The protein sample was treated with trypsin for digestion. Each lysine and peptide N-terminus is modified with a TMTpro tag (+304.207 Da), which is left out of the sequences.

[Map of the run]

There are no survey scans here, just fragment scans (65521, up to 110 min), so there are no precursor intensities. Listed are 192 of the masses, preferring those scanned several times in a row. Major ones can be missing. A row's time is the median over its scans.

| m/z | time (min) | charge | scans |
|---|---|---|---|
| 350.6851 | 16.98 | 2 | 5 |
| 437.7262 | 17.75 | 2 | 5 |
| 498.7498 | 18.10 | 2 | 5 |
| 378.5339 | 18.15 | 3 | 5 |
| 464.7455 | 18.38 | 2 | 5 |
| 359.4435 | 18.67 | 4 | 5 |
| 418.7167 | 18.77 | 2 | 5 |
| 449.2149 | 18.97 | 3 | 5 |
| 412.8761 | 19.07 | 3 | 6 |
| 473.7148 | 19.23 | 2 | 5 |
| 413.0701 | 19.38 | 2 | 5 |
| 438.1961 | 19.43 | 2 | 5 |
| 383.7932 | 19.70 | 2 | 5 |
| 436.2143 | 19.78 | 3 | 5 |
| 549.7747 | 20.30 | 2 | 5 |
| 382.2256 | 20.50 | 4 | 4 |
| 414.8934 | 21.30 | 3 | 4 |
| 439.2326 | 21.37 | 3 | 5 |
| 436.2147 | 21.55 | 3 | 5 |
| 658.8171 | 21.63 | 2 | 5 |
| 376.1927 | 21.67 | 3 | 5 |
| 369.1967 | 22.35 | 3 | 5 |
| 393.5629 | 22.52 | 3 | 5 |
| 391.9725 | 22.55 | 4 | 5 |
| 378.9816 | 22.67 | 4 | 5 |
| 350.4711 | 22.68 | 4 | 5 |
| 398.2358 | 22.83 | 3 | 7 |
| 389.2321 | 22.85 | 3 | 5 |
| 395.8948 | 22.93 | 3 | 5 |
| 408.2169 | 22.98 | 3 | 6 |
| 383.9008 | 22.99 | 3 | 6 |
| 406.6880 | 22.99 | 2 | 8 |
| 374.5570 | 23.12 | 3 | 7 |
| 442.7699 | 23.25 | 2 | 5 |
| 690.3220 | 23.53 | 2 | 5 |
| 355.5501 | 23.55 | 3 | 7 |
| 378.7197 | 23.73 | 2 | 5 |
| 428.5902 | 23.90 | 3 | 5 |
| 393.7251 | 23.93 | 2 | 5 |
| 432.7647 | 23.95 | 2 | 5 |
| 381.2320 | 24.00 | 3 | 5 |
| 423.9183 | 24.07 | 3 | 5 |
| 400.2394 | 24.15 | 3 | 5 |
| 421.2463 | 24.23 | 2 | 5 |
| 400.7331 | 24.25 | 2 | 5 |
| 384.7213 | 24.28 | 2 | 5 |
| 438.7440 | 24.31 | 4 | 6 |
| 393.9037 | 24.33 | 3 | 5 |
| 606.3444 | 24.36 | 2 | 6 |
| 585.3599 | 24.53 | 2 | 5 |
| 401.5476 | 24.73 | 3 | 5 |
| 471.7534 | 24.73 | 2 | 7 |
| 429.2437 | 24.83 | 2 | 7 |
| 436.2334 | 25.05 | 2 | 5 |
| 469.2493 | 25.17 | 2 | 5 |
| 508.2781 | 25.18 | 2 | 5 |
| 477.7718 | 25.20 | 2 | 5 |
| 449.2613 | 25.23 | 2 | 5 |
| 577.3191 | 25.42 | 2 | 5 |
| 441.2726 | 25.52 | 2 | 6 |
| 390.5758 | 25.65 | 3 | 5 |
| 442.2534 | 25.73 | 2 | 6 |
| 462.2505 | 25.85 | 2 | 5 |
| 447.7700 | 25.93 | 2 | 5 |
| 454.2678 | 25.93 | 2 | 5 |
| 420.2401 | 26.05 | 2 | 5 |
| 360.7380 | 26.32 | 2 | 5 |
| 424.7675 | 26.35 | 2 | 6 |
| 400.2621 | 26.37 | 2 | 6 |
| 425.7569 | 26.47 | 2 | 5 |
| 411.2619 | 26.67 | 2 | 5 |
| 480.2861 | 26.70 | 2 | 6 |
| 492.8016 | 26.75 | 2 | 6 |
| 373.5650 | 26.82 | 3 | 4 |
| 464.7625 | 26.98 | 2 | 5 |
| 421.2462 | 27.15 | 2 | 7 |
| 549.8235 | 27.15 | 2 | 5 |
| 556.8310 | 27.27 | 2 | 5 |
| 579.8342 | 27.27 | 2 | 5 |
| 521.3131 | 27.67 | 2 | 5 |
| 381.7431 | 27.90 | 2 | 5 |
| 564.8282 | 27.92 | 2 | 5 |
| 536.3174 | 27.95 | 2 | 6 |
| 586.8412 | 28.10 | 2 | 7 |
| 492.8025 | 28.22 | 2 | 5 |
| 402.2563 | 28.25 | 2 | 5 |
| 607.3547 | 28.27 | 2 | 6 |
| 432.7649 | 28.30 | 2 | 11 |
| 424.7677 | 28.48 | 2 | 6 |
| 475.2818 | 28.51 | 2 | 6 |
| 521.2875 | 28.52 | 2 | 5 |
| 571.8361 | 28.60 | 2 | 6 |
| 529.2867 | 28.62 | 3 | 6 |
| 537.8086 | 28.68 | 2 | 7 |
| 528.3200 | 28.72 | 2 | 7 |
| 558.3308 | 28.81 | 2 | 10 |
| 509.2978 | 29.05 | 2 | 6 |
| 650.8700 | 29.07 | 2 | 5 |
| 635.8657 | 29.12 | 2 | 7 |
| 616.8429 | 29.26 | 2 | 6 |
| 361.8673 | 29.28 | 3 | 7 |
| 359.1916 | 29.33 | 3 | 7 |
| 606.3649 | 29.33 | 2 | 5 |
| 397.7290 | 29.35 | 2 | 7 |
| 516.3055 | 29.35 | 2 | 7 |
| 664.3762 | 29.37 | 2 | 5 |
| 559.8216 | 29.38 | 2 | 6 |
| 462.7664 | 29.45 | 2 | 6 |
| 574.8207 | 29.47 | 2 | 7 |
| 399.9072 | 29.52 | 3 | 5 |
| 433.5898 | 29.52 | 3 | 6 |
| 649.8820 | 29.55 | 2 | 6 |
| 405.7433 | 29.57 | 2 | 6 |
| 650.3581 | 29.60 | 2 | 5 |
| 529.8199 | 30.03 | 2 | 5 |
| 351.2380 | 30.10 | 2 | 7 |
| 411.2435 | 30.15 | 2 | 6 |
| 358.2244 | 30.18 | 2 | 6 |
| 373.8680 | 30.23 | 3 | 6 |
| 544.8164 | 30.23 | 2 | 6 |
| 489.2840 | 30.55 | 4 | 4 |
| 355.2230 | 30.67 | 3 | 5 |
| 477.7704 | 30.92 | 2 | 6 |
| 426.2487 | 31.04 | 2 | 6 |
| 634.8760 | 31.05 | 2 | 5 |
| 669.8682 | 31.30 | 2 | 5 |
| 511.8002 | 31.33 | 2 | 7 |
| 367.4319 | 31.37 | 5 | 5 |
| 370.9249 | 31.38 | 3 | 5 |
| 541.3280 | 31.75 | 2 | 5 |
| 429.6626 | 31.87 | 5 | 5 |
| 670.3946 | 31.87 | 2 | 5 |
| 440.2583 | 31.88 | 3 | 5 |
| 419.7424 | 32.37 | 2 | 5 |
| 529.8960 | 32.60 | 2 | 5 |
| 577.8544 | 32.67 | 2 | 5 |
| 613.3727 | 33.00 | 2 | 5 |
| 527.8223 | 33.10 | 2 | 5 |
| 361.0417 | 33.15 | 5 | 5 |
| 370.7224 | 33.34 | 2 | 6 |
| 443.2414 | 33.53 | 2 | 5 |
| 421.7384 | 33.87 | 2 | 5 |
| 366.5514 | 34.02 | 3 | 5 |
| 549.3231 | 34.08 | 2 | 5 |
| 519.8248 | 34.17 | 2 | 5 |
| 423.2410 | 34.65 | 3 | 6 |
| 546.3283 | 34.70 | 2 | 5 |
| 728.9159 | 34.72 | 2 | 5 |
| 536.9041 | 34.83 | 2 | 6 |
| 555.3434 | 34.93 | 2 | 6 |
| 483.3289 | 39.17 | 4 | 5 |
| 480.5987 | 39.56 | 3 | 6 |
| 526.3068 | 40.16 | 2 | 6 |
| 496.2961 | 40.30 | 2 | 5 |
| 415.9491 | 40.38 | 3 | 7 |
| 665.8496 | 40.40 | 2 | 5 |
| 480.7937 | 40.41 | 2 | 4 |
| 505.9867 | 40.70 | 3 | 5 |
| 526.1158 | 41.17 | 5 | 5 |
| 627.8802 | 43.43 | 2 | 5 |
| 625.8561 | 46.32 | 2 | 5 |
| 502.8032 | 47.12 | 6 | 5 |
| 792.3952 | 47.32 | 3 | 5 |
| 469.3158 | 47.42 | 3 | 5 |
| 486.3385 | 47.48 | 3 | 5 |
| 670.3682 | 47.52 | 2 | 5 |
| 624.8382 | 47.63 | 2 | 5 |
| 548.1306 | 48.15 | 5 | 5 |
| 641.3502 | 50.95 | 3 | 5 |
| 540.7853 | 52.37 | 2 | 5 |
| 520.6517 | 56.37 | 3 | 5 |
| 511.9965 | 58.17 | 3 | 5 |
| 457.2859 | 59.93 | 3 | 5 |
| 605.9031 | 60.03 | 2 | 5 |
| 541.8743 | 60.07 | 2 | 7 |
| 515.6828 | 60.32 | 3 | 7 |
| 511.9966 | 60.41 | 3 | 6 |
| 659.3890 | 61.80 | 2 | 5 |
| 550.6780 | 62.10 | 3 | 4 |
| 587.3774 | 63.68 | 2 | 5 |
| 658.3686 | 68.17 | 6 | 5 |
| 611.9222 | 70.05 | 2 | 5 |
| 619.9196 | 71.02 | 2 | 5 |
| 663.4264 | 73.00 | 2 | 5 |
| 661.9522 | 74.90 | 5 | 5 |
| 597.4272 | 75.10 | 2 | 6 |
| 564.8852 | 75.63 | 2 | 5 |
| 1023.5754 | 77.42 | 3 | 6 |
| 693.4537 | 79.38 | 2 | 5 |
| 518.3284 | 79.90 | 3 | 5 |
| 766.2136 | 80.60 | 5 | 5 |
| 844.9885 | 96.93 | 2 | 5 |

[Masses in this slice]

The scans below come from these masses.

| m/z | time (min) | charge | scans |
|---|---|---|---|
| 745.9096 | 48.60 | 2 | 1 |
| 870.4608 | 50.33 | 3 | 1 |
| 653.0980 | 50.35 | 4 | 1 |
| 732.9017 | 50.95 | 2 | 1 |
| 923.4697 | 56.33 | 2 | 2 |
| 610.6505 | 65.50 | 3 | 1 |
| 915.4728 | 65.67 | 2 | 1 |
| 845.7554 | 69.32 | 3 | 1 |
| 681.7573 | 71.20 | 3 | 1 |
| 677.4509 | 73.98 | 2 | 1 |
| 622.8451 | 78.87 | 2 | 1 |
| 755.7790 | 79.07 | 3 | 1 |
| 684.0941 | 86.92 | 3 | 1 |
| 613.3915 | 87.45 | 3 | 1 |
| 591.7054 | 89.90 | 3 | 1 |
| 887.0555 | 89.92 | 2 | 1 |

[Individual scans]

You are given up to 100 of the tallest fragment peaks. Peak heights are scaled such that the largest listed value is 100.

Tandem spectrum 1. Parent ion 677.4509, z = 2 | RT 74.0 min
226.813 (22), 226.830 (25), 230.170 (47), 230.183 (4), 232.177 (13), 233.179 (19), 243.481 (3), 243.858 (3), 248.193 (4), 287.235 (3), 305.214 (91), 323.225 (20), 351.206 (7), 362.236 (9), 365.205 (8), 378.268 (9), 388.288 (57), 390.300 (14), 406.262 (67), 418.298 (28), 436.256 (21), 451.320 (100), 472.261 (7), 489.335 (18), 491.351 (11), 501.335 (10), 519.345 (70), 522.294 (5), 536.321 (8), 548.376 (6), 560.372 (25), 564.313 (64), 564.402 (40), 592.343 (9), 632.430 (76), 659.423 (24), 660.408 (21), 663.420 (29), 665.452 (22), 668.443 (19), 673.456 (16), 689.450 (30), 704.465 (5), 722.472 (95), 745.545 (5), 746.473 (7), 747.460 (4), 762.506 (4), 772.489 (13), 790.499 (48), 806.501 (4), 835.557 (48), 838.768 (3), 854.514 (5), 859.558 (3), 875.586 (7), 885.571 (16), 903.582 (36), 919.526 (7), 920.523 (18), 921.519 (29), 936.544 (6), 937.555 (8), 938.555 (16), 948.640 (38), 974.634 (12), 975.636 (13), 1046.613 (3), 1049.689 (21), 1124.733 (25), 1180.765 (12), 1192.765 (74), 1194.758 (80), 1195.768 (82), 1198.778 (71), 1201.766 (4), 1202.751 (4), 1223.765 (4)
Annotated peaks:
451.320  y1
564.402  y2
665.452  y3
722.472  y4
835.557  y5
948.640  y6
406.262  b1
519.345  b2
632.430  b3
689.450  b4
790.499  b5
903.582  b6
704.465  y4-H2O
501.335  b2-H2O
772.489  b5-H2O
885.571  b6-H2O
378.268  a1
491.351  a2
762.506  a5
875.586  a6
668.443  prec-H2O 2+
305.214  whole tag
Possible identities:
- TLLGTLK 99%

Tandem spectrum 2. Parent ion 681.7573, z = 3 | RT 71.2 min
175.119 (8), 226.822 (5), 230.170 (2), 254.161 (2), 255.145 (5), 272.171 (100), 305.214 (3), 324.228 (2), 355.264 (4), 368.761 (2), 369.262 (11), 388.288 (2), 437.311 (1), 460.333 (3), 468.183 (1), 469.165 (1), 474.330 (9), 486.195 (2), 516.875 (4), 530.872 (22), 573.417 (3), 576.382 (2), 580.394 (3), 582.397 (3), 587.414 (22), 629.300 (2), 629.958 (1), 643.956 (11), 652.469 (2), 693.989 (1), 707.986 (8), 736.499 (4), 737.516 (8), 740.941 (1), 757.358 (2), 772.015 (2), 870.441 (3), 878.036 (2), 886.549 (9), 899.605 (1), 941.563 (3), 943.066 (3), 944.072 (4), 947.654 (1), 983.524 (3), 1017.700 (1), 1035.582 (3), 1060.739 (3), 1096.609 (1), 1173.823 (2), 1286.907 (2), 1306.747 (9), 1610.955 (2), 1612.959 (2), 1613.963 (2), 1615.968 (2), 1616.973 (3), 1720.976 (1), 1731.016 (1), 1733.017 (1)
Annotated peaks:
175.119  y1
272.171  y2
629.300  y6
757.358  y7
870.441  y8
983.524  y9
1096.609  y10
1306.747  y12
737.516  b1
369.262  b1 2+
947.654  b3
474.330  b3 2+
1060.739  b4
530.872  b4 2+
1173.823  b5
587.414  b5 2+
1286.907  b6
643.956  b6 2+
707.986  b7 2+
736.499  b8 2+
772.015  b9 2+
886.549  b11 2+
254.161  y2-H2O
255.145  y2-NH3
878.036  b11-NH3 2+
324.228  int(PLL)
437.311  int(PLLI)
305.214  whole tag
Possible identities:
- KPLLILQGANDPR 99%

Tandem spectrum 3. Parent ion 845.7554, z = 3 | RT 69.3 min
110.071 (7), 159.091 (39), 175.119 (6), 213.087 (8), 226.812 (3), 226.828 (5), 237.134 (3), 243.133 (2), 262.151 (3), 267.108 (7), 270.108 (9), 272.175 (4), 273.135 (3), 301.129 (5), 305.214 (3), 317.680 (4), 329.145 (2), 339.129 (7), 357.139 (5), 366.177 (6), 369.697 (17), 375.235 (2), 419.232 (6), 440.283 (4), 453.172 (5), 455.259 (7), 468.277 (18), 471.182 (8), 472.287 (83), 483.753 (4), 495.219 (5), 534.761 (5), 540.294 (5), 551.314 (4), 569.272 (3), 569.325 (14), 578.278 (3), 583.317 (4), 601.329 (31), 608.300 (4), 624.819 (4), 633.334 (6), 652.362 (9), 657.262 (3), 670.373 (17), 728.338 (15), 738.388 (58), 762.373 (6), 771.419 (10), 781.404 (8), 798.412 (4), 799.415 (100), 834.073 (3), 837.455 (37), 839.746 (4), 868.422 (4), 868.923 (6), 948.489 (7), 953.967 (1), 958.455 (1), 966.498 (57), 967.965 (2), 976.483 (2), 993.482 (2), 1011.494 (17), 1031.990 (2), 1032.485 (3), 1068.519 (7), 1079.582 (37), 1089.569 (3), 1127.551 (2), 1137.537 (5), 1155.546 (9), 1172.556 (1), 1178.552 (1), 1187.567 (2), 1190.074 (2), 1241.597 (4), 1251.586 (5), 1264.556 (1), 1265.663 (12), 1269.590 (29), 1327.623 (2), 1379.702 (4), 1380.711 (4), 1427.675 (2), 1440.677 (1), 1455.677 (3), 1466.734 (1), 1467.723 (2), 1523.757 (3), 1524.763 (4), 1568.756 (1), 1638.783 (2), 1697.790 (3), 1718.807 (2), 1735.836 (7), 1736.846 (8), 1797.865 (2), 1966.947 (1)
Annotated peaks:
175.119  y1
262.151  y2
375.235  y3
472.287  y4
601.329  y5
738.388  y6
369.697  y6 2+
837.455  y7
419.232  y7 2+
966.498  y8
483.753  y8 2+
1079.582  y9
540.294  y9 2+
1265.663  y10
633.334  y10 2+
1379.702  y11
1466.734  y12
1523.757  y13
1638.783  y14
1735.836  y15
868.422  y15 2+
468.277  b1
569.325  b2
670.373  b3
799.415  b4
1011.494  b6
1068.519  b7
1155.546  b8
1269.590  b9
1455.677  b10
1568.756  b11
1697.790  b12
1031.990  b15 2+
455.259  y4-NH3
583.317  y5-H2O
948.489  y8-H2O
624.819  y10-NH3 2+
1718.807  y15-NH3
551.314  b2-H2O
652.362  b3-H2O
781.404  b4-H2O
993.482  b6-H2O
1137.537  b8-H2O
1251.586  b9-H2O
958.455  b14-H2O 2+
440.283  a1
771.419  a4
1127.551  a8
1241.597  a9
1427.675  a10
839.746  prec-NH3 3+
213.087  int(PD)
237.134  int(VH)
243.133  int(LE)
267.108  int(HE)
270.108  int(PDG)
273.135  int(NW-CO)
301.129  int(NW)
357.139  int(PDGS)
366.177  int(EVH)
471.182  int(PDGSN)
495.219  int(EVHE)
657.262  int(PDGSNW)
110.071  imm(H)
159.091  imm(W)
305.214  whole tag
868.923  y15 2+ isotope
1032.485  b15 2+ isotope
1380.711  y11 isotope
1524.763  y13 isotope
1736.846  y15 isotope
Possible identities:
- YTTEPDGSNWLEVHEPLSR as its M+1 isotope 99%

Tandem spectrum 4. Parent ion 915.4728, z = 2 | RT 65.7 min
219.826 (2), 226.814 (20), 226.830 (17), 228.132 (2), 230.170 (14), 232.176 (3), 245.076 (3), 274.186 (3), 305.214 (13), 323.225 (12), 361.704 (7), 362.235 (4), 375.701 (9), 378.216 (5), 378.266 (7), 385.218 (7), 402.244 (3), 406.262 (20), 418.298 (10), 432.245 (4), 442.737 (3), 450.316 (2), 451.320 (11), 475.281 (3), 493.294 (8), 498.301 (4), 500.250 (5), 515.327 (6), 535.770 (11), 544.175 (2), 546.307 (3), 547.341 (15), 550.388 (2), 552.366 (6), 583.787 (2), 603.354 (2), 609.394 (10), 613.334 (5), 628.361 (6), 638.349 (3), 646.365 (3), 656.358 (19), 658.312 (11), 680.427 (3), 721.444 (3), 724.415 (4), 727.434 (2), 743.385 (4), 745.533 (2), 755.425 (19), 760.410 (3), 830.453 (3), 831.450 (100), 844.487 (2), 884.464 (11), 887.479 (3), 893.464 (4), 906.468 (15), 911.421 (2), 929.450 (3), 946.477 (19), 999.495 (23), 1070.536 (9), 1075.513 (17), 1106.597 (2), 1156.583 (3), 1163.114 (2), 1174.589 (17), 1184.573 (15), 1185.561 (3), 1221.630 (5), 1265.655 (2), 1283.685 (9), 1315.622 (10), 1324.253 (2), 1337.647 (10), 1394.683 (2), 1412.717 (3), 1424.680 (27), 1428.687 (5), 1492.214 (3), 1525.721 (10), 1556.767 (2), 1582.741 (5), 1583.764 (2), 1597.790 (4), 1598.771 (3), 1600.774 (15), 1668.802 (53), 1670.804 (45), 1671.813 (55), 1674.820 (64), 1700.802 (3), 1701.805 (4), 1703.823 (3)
Annotated peaks:
274.186  y2
402.244  y3
515.327  y4
646.365  y5
760.410  y6
831.450  y7
946.477  y8
1075.513  y9
1174.589  y10
1337.647  y11
1424.680  y12
406.262  b1
493.294  b2
656.358  b3
755.425  b4
884.464  b5
999.495  b6
1070.536  b7
1184.573  b8
1315.622  b9
1428.687  b10
1556.767  b11
385.218  y3-NH3
498.301  y4-NH3
743.385  y6-NH3
929.450  y8-NH3
1156.583  y10-H2O
475.281  b2-H2O
638.349  b3-H2O
378.266  a1
628.361  a3
727.434  a4
906.468  prec-H2O 2+
228.132  int(QV)
245.076  int(ED)
305.214  whole tag
Possible identities:
- TSYVEDANMLQVR 99%

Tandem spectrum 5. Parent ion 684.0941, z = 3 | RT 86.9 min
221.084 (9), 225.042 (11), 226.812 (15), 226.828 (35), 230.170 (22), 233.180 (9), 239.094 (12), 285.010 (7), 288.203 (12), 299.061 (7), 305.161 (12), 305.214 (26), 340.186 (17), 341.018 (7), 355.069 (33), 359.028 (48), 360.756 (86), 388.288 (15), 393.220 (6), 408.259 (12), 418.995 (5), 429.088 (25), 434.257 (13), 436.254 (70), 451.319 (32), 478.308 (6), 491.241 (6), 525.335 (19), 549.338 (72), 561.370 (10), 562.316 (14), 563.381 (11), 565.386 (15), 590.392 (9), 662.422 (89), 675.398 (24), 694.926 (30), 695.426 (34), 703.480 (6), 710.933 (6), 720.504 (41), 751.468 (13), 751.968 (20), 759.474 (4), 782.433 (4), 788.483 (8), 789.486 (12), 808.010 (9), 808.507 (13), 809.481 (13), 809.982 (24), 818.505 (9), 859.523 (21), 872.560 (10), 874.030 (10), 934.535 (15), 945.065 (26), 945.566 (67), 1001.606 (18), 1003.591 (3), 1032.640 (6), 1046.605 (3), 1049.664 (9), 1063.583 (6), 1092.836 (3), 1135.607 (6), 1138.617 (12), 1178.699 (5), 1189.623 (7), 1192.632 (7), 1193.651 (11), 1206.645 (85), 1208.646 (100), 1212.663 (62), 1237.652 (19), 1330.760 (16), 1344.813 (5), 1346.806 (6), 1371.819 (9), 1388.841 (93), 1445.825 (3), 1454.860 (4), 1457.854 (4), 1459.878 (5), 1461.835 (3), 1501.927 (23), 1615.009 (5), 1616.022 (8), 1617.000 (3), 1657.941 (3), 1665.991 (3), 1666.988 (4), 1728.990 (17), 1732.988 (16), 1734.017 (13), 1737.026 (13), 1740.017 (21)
Annotated peaks:
451.319  y1
720.504  y3
360.756  y3 2+
1049.664  y6
525.335  y6 2+
1178.699  y7
1388.841  y9
694.926  y9 2+
1501.927  y10
751.468  y10 2+
1615.009  y11
808.010  y11 2+
436.254  b1
549.338  b2
662.422  b3
759.474  b4
872.560  b5
1001.606  b6
1330.760  b9
590.392  y2-NH3
703.480  y3-NH3
818.505  y4-NH3
1032.640  y6-NH3
1371.819  y9-NH3
408.259  a1
340.186  int(PLE)
305.214  whole tag
695.426  y9 2+ isotope
751.968  y10 2+ isotope
808.507  y11 2+ isotope
1616.022  y11 isotope
Possible identities:
- MILPLEITDLRK 99%

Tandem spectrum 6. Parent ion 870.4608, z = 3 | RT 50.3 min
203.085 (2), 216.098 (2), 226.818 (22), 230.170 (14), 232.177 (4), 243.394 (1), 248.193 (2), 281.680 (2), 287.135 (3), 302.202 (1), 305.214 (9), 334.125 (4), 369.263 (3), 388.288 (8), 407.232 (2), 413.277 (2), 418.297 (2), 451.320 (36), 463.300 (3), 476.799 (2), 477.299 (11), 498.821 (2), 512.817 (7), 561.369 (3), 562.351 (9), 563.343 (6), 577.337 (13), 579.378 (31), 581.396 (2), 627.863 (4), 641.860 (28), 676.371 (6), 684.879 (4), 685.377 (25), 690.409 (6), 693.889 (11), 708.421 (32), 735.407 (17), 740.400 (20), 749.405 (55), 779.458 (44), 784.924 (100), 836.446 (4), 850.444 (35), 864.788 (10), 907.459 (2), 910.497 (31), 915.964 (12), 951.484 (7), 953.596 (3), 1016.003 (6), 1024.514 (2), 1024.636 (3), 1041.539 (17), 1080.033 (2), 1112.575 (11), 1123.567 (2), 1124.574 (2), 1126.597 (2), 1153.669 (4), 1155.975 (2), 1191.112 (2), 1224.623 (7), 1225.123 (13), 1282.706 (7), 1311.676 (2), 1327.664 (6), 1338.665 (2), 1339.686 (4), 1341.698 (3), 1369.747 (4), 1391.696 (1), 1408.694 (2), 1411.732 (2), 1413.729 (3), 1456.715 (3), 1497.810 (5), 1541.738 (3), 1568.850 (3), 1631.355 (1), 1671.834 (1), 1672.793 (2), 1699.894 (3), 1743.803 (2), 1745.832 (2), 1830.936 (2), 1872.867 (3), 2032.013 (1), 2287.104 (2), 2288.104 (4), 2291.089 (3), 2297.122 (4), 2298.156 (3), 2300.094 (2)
Annotated peaks:
451.320  y1
579.378  y2
708.421  y3
779.458  y4
910.497  y5
1041.539  y6
1112.575  y7
1327.664  y9
1456.715  y10
1872.867  y14
369.263  b1 2+
953.596  b3
477.299  b3 2+
1024.636  b4
512.817  b4 2+
1153.669  b5
577.337  b5 2+
1282.706  b6
641.860  b6 2+
1369.747  b7
685.377  b7 2+
1497.810  b8
749.405  b8 2+
1568.850  b9
784.924  b9 2+
1699.894  b10
850.444  b10 2+
1830.936  b11
915.964  b11 2+
951.484  b12 2+
1016.003  b13 2+
1080.033  b14 2+
561.369  y2-H2O
562.351  y2-NH3
281.680  y2-NH3 2+
690.409  y3-H2O
1024.514  y6-NH3
676.371  b7-H2O 2+
740.400  b8-H2O 2+
907.459  b11-NH3 2+
864.788  prec-NH3 3+
203.085  int(AM)
216.098  int(SQ)
287.135  int(SQA)
334.125  int(AMM)
305.214  whole tag
Possible identities:
- KSEAEESQAMMAEQK 99%

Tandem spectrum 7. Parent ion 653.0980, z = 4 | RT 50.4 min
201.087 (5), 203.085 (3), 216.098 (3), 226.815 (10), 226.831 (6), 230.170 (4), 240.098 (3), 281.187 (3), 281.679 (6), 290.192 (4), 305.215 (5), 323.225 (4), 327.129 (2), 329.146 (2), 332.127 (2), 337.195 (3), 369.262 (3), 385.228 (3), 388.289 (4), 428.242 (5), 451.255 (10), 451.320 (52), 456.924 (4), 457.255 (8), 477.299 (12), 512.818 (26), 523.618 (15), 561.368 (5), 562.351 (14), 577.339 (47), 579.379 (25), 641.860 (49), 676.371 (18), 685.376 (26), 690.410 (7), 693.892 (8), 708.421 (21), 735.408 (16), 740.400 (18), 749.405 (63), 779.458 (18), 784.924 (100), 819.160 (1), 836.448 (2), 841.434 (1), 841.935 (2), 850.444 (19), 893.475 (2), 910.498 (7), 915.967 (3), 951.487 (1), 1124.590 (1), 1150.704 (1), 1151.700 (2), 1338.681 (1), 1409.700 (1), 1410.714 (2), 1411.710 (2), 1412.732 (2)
The same neutral mass as scan 6, at another charge and at about the same time. Recurring here: that scan's b10 2+, b11 2+, b12 2+, y1, y2, y3, y4 and y5.
Annotated peaks:
451.320  y1
579.379  y2
290.192  y2 2+
708.421  y3
779.458  y4
910.498  y5
369.262  b1 2+
477.299  b3 2+
512.818  b4 2+
577.339  b5 2+
641.860  b6 2+
685.376  b7 2+
749.405  b8 2+
784.924  b9 2+
850.444  b10 2+
915.967  b11 2+
951.487  b12 2+
561.368  y2-H2O
562.351  y2-NH3
281.679  y2-NH3 2+
690.410  y3-H2O
893.475  y5-NH3
676.371  b7-H2O 2+
740.400  b8-H2O 2+
841.434  b10-H2O 2+
841.935  b10-NH3 2+
201.087  int(EA)
203.085  int(AM)
216.098  int(SQ)
329.146  int(AEQ)
332.127  int(MAE)
305.215  whole tag
Possible identities:
- KSEAEESQAMMAEQK 99%

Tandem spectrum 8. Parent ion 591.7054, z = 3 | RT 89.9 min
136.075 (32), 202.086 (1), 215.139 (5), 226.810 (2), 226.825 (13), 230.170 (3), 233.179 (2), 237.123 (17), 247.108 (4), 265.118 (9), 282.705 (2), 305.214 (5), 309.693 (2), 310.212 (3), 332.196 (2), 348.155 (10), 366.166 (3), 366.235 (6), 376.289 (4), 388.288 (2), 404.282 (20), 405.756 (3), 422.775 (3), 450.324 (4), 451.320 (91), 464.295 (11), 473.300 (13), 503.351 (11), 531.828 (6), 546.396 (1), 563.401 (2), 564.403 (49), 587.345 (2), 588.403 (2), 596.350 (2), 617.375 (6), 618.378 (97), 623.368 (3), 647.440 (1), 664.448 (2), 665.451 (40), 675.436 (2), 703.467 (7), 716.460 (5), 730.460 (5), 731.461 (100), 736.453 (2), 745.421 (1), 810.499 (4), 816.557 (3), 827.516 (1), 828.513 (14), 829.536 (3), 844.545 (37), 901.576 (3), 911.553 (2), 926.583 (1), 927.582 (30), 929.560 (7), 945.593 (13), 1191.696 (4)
Annotated peaks:
451.320  y1
564.403  y2
282.705  y2 2+
665.451  y3
828.513  y4
929.560  y5
404.282  b1
503.351  b2
618.378  b3
731.461  b4
844.545  b5
945.593  b6
546.396  y2-H2O
647.440  y3-H2O
810.499  y4-H2O
405.756  y4-H2O 2+
911.553  y5-H2O
927.582  b6-H2O
1191.696  b8-H2O
376.289  a1
703.467  a4
215.139  int(LT)
237.123  int(TY-CO)
247.108  int(TY-H2O)
265.118  int(TY)
348.155  int(TYT-H2O)
366.166  int(TYT)
136.075  imm(Y)
305.214  whole tag
Possible identities:
- VVDLLTYTIK 99%

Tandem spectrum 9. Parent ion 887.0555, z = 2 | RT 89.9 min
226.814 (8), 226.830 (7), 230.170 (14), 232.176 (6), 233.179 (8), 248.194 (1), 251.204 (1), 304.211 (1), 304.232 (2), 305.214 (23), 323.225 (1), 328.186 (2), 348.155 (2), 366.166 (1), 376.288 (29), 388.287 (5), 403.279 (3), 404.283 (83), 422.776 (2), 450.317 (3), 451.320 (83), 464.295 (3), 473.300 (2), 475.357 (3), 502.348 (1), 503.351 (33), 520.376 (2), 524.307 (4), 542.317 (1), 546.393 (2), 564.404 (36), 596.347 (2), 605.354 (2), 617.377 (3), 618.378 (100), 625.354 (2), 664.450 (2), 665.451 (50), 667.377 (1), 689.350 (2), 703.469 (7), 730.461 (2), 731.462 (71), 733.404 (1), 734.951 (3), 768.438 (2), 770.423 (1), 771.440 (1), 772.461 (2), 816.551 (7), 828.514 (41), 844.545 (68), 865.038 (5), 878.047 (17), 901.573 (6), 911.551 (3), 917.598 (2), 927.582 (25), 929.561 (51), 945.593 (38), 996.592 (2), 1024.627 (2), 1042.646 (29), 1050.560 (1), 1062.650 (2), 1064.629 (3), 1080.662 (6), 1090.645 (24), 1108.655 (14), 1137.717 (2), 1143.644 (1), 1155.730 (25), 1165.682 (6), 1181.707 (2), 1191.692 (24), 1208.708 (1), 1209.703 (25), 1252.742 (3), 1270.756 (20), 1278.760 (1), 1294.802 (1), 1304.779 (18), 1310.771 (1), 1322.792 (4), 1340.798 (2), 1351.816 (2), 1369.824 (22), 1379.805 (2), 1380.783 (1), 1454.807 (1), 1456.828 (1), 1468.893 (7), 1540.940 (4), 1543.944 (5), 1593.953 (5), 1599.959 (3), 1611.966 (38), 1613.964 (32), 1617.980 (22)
Same neutral mass as scan 8, at another charge and at about the same time. Recurring here: that scan's b4, b5, b6, y1, y2, y3, y4 and y5.
Annotated peaks:
451.320  y1
564.404  y2
665.451  y3
828.514  y4
929.561  y5
1042.646  y6
1155.730  y7
1270.756  y8
1369.824  y9
404.283  b1
503.351  b2
618.378  b3
731.462  b4
844.545  b5
945.593  b6
1108.655  b7
1209.703  b8
1322.792  b9
546.393  y2-H2O
911.551  y5-H2O
1024.627  y6-H2O
1137.717  y7-H2O
1252.742  y8-H2O
1351.816  y9-H2O
927.582  b6-H2O
1090.645  b7-H2O
1191.692  b8-H2O
1304.779  b9-H2O
376.288  a1
475.357  a2
703.469  a4
816.551  a5
917.598  a6
1080.662  a7
1181.707  a8
1294.802  a9
878.047  prec-H2O 2+
328.186  int(VDL)
348.155  int(TYT-H2O)
366.166  int(TYT)
305.214  whole tag
Possible identities:
- VVDLLTYTIK 99%

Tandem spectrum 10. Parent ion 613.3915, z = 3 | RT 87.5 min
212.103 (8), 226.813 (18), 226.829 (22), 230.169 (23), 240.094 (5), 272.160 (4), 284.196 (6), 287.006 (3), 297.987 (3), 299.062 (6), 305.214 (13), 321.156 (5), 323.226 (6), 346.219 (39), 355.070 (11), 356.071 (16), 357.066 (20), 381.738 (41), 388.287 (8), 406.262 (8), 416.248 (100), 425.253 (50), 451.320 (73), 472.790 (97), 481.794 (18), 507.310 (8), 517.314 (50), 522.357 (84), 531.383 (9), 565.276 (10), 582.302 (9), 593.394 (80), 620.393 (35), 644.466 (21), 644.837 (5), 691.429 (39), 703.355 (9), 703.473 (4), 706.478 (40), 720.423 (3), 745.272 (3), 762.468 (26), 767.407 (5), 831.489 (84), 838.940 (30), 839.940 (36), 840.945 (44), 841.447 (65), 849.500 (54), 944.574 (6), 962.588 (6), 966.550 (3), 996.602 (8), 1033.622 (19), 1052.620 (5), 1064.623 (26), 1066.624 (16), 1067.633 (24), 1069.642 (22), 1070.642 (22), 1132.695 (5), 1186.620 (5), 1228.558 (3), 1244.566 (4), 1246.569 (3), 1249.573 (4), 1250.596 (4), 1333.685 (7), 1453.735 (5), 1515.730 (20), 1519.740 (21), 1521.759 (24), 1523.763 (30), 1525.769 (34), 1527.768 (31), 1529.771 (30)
Annotated peaks:
451.320  y1
522.357  y2
593.394  y3
706.478  y4
406.262  b1
507.310  b2
620.393  b3
691.429  b4
762.468  b5
849.500  b6
962.588  b7
1033.622  b8
1132.695  b9
831.489  b6-H2O
944.574  b7-H2O
272.160  int(ASL)
284.196  int(LAV)
305.214  whole tag
Possible identities:
- TTIAASLAVLAAK 99%

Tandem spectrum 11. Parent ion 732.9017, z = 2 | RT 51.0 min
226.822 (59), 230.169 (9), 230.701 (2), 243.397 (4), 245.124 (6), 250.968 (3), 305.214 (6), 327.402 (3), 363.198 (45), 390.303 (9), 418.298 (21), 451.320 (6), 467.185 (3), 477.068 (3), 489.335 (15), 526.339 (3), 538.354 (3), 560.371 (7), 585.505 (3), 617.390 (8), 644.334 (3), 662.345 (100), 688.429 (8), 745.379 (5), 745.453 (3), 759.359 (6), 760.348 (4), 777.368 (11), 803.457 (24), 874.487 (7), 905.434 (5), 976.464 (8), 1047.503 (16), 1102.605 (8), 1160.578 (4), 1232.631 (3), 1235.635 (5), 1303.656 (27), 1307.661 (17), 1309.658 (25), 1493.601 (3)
Annotated peaks:
363.198  y3
662.345  y6
777.368  y7
905.434  y9
976.464  y10
1047.503  y11
418.298  b1
489.335  b2
560.371  b3
617.390  b4
688.429  b5
803.457  b6
874.487  b7
1102.605  b9
245.124  y2-NH3
644.334  y6-H2O
759.359  y7-H2O
760.348  y7-NH3
390.303  a1
305.214  whole tag
Possible identities:
- LAAGAN[Deamidated]ALDTSR 99%

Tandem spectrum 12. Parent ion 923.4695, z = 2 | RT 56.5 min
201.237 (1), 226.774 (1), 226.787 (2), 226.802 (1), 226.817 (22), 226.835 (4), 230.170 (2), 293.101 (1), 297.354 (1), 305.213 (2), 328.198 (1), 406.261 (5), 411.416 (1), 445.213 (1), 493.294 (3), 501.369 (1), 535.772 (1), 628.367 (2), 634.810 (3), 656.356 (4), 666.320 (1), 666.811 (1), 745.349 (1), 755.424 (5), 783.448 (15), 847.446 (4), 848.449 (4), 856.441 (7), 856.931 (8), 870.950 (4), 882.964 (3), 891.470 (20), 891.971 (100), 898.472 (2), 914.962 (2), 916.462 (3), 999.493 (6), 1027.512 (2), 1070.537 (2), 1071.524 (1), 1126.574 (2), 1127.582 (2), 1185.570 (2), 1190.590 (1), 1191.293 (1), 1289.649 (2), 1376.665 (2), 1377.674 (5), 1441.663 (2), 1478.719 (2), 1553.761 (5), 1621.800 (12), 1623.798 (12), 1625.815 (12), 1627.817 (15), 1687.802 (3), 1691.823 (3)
Compared with scan 4, this peptide measures about 15.99 Da heavier. The peaks in common include that scan's b1, b2, b3, b4, b6 and b7. Shifted by that mass: scan 4's y7 to 847.446, y10 to 1190.590.
Annotated peaks:
847.446  y7
1190.590  y10
406.261  b1
493.294  b2
656.356  b3
755.424  b4
999.493  b6
1070.537  b7
783.448  y7-CH4SO
898.472  y8-CH4SO
1027.512  y9-CH4SO
1289.649  y11-CH4SO
628.367  a3
891.470  prec-CH4SO 2+
914.962  prec-NH3 2+
305.213  whole tag
848.449  y7 isotope
Possible identities:
- TSYVEDANM[Oxidation]LQVR 90%

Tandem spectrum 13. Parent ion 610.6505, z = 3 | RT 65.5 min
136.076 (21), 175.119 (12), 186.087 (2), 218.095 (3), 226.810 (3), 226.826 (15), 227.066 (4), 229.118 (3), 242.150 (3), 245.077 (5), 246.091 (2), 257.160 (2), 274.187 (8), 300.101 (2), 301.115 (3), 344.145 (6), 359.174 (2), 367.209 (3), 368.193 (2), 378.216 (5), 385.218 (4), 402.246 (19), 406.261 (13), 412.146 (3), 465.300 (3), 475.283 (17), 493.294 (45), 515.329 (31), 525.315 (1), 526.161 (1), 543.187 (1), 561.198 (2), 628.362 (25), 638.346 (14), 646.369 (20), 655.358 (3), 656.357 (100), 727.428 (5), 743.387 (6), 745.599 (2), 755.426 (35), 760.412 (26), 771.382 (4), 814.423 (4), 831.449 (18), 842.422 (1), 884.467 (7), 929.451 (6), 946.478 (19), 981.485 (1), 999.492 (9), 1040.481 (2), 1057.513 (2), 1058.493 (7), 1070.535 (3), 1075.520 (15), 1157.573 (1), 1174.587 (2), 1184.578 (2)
The same neutral mass as scan 4, in a different charge state and at about the same time. Shared peaks include that scan's y3, y4, y5, y6, y7, y8, y9 and y10.
Annotated peaks:
175.119  y1
274.187  y2
402.246  y3
515.329  y4
646.369  y5
760.412  y6
831.449  y7
946.478  y8
1075.520  y9
1174.587  y10
406.261  b1
493.294  b2
656.357  b3
755.426  b4
884.467  b5
999.492  b6
1070.535  b7
1184.578  b8
257.160  y2-NH3
385.218  y3-NH3
743.387  y6-NH3
814.423  y7-NH3
929.451  y8-NH3
1057.513  y9-H2O
1058.493  y9-NH3
475.283  b2-H2O
638.346  b3-H2O
981.485  b6-H2O
465.300  a2
628.362  a3
727.428  a4
186.087  int(AN)
218.095  int(NM-CO)
227.066  int(ED-H2O)
229.118  int(VE)
242.150  int(LQ)
245.077  int(ED)
246.091  int(NM)
301.115  int(DAN)
344.145  int(VED)
359.174  int(NML)
136.076  imm(Y)
Possible identities:
- TSYVEDANMLQVR 99%

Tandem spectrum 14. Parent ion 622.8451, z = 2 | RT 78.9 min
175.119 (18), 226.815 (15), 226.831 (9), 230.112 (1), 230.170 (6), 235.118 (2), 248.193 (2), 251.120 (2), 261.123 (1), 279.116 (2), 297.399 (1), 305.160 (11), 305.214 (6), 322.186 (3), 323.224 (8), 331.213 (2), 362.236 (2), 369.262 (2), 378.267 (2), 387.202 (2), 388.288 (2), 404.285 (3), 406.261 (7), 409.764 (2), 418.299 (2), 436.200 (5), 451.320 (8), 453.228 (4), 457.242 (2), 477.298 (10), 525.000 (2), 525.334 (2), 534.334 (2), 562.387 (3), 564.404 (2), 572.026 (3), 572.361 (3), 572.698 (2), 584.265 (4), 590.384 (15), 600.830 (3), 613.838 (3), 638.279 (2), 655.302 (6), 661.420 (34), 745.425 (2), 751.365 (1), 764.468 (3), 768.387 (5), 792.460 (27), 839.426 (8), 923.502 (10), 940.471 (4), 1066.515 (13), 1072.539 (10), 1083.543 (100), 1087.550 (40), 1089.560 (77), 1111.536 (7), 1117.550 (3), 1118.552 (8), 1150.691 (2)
Annotated peaks:
175.119  y1
322.186  y2
453.228  y3
584.265  y4
655.302  y5
768.387  y6
839.426  y7
406.261  b1
477.298  b2
590.384  b3
661.420  b4
792.460  b5
923.502  b6
305.160  y2-NH3
436.200  y3-NH3
638.279  y5-NH3
751.365  y6-NH3
378.267  a1
562.387  a3
764.468  a5
613.838  prec-H2O 2+
387.202  int(AIAM)
305.214  whole tag
Possible identities:
- TAIAMMFR 99%

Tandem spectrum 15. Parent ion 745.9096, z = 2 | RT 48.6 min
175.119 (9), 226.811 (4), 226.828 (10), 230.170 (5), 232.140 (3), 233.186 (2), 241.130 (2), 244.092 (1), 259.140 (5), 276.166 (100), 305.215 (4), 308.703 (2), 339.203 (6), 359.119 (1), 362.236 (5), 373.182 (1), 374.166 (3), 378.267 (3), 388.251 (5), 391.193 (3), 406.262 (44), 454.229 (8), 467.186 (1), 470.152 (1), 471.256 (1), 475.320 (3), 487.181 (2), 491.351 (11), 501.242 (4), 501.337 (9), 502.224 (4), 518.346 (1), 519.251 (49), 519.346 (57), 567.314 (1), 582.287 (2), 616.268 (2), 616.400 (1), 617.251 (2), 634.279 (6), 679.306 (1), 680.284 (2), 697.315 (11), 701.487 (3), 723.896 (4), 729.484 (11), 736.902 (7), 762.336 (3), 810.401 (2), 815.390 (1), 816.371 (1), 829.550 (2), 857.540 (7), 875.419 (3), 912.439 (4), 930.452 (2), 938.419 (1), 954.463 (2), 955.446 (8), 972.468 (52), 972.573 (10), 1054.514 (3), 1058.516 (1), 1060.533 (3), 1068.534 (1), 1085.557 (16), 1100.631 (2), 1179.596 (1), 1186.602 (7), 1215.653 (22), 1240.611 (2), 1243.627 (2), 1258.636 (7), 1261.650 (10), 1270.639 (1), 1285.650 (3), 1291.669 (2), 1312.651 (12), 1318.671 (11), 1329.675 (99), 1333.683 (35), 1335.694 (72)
Annotated peaks:
175.119  y1
276.166  y2
391.193  y3
519.251  y4
634.279  y5
762.336  y6
875.419  y7
972.468  y8
1085.557  y9
406.262  b1
519.346  b2
616.400  b3
729.484  b4
857.540  b5
972.573  b6
1100.631  b7
1215.653  b8
259.140  y2-NH3
373.182  y3-H2O
374.166  y3-NH3
501.242  y4-H2O
502.224  y4-NH3
616.268  y5-H2O
617.251  y5-NH3
954.463  y8-H2O
955.446  y8-NH3
1068.534  y9-NH3
501.337  b2-H2O
378.267  a1
491.351  a2
701.487  a4
829.550  a5
736.902  prec-H2O 2+
244.092  int(QD)
339.203  int(PLQ)
359.119  int(DQD)
454.229  int(PLQD)
487.181  int(QDQD)
582.287  int(PLQDQ)
697.315  int(PLQDQD)
305.215  whole tag
Possible identities:
- TIPLQDQDTR 99%

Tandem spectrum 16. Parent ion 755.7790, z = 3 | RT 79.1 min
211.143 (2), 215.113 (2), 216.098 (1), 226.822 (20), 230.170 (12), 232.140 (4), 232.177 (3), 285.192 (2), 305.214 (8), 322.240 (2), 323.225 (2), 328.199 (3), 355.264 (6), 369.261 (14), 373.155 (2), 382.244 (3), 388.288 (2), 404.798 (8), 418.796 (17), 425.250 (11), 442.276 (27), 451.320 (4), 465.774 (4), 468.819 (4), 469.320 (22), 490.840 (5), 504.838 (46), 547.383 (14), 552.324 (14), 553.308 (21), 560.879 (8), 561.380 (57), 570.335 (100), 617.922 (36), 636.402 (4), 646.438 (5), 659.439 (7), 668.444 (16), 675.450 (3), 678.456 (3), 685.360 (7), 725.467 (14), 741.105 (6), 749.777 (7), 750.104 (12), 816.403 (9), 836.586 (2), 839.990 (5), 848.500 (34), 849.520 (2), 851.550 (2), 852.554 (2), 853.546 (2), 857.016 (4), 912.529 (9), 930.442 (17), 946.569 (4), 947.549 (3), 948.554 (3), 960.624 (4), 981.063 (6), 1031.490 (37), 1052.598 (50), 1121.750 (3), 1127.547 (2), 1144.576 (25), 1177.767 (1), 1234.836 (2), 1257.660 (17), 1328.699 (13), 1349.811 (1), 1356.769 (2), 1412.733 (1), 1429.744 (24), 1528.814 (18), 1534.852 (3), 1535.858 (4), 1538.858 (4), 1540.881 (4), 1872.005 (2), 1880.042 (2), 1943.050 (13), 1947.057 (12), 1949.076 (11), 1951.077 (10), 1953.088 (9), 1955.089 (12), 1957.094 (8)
Annotated peaks:
232.140  y2
442.276  y4
570.335  y5
685.360  y6
816.403  y7
930.442  y8
1031.490  y9
1144.576  y10
1257.660  y11
1328.699  y12
1429.744  y13
1528.814  y14
369.261  b1 2+
836.586  b2
418.796  b2 2+
469.320  b3 2+
504.838  b4 2+
1121.750  b5
561.380  b5 2+
1234.836  b6
617.922  b6 2+
668.444  b7 2+
725.467  b8 2+
848.500  b10 2+
912.529  b11 2+
215.113  y2-NH3
328.199  y3-NH3
425.250  y4-NH3
553.308  y5-NH3
1127.547  y10-NH3
659.439  b7-H2O 2+
839.990  b10-NH3 2+
749.777  prec-H2O 3+
750.104  prec-NH3 3+
211.143  int(PL)
216.098  int(TN)
305.214  whole tag
Possible identities:
- KVTALLTNMDQPLGR 99%

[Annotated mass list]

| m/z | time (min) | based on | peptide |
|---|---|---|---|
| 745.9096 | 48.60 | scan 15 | TIPLQDQDTR |
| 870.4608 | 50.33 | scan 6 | KSEAEESQAMMAEQK |
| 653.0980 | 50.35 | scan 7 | KSEAEESQAMMAEQK |
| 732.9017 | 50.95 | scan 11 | LAAGAN[Deamidated]ALDTSR |
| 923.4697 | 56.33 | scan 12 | TSYVEDANM[Oxidation]LQVR |
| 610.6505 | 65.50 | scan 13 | TSYVEDANMLQVR |
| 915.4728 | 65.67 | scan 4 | TSYVEDANMLQVR |
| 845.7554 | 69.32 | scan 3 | YTTEPDGSNWLEVHEPLSR as its M+1 isotope |
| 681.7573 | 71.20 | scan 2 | KPLLILQGANDPR |
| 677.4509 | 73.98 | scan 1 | TLLGTLK |
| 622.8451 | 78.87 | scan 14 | TAIAMMFR |
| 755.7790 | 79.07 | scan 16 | KVTALLTNMDQPLGR |
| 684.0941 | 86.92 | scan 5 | MILPLEITDLRK |
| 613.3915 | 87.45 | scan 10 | TTIAASLAVLAAK |
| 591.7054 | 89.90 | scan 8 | VVDLLTYTIK |
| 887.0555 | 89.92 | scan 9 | VVDLLTYTIK |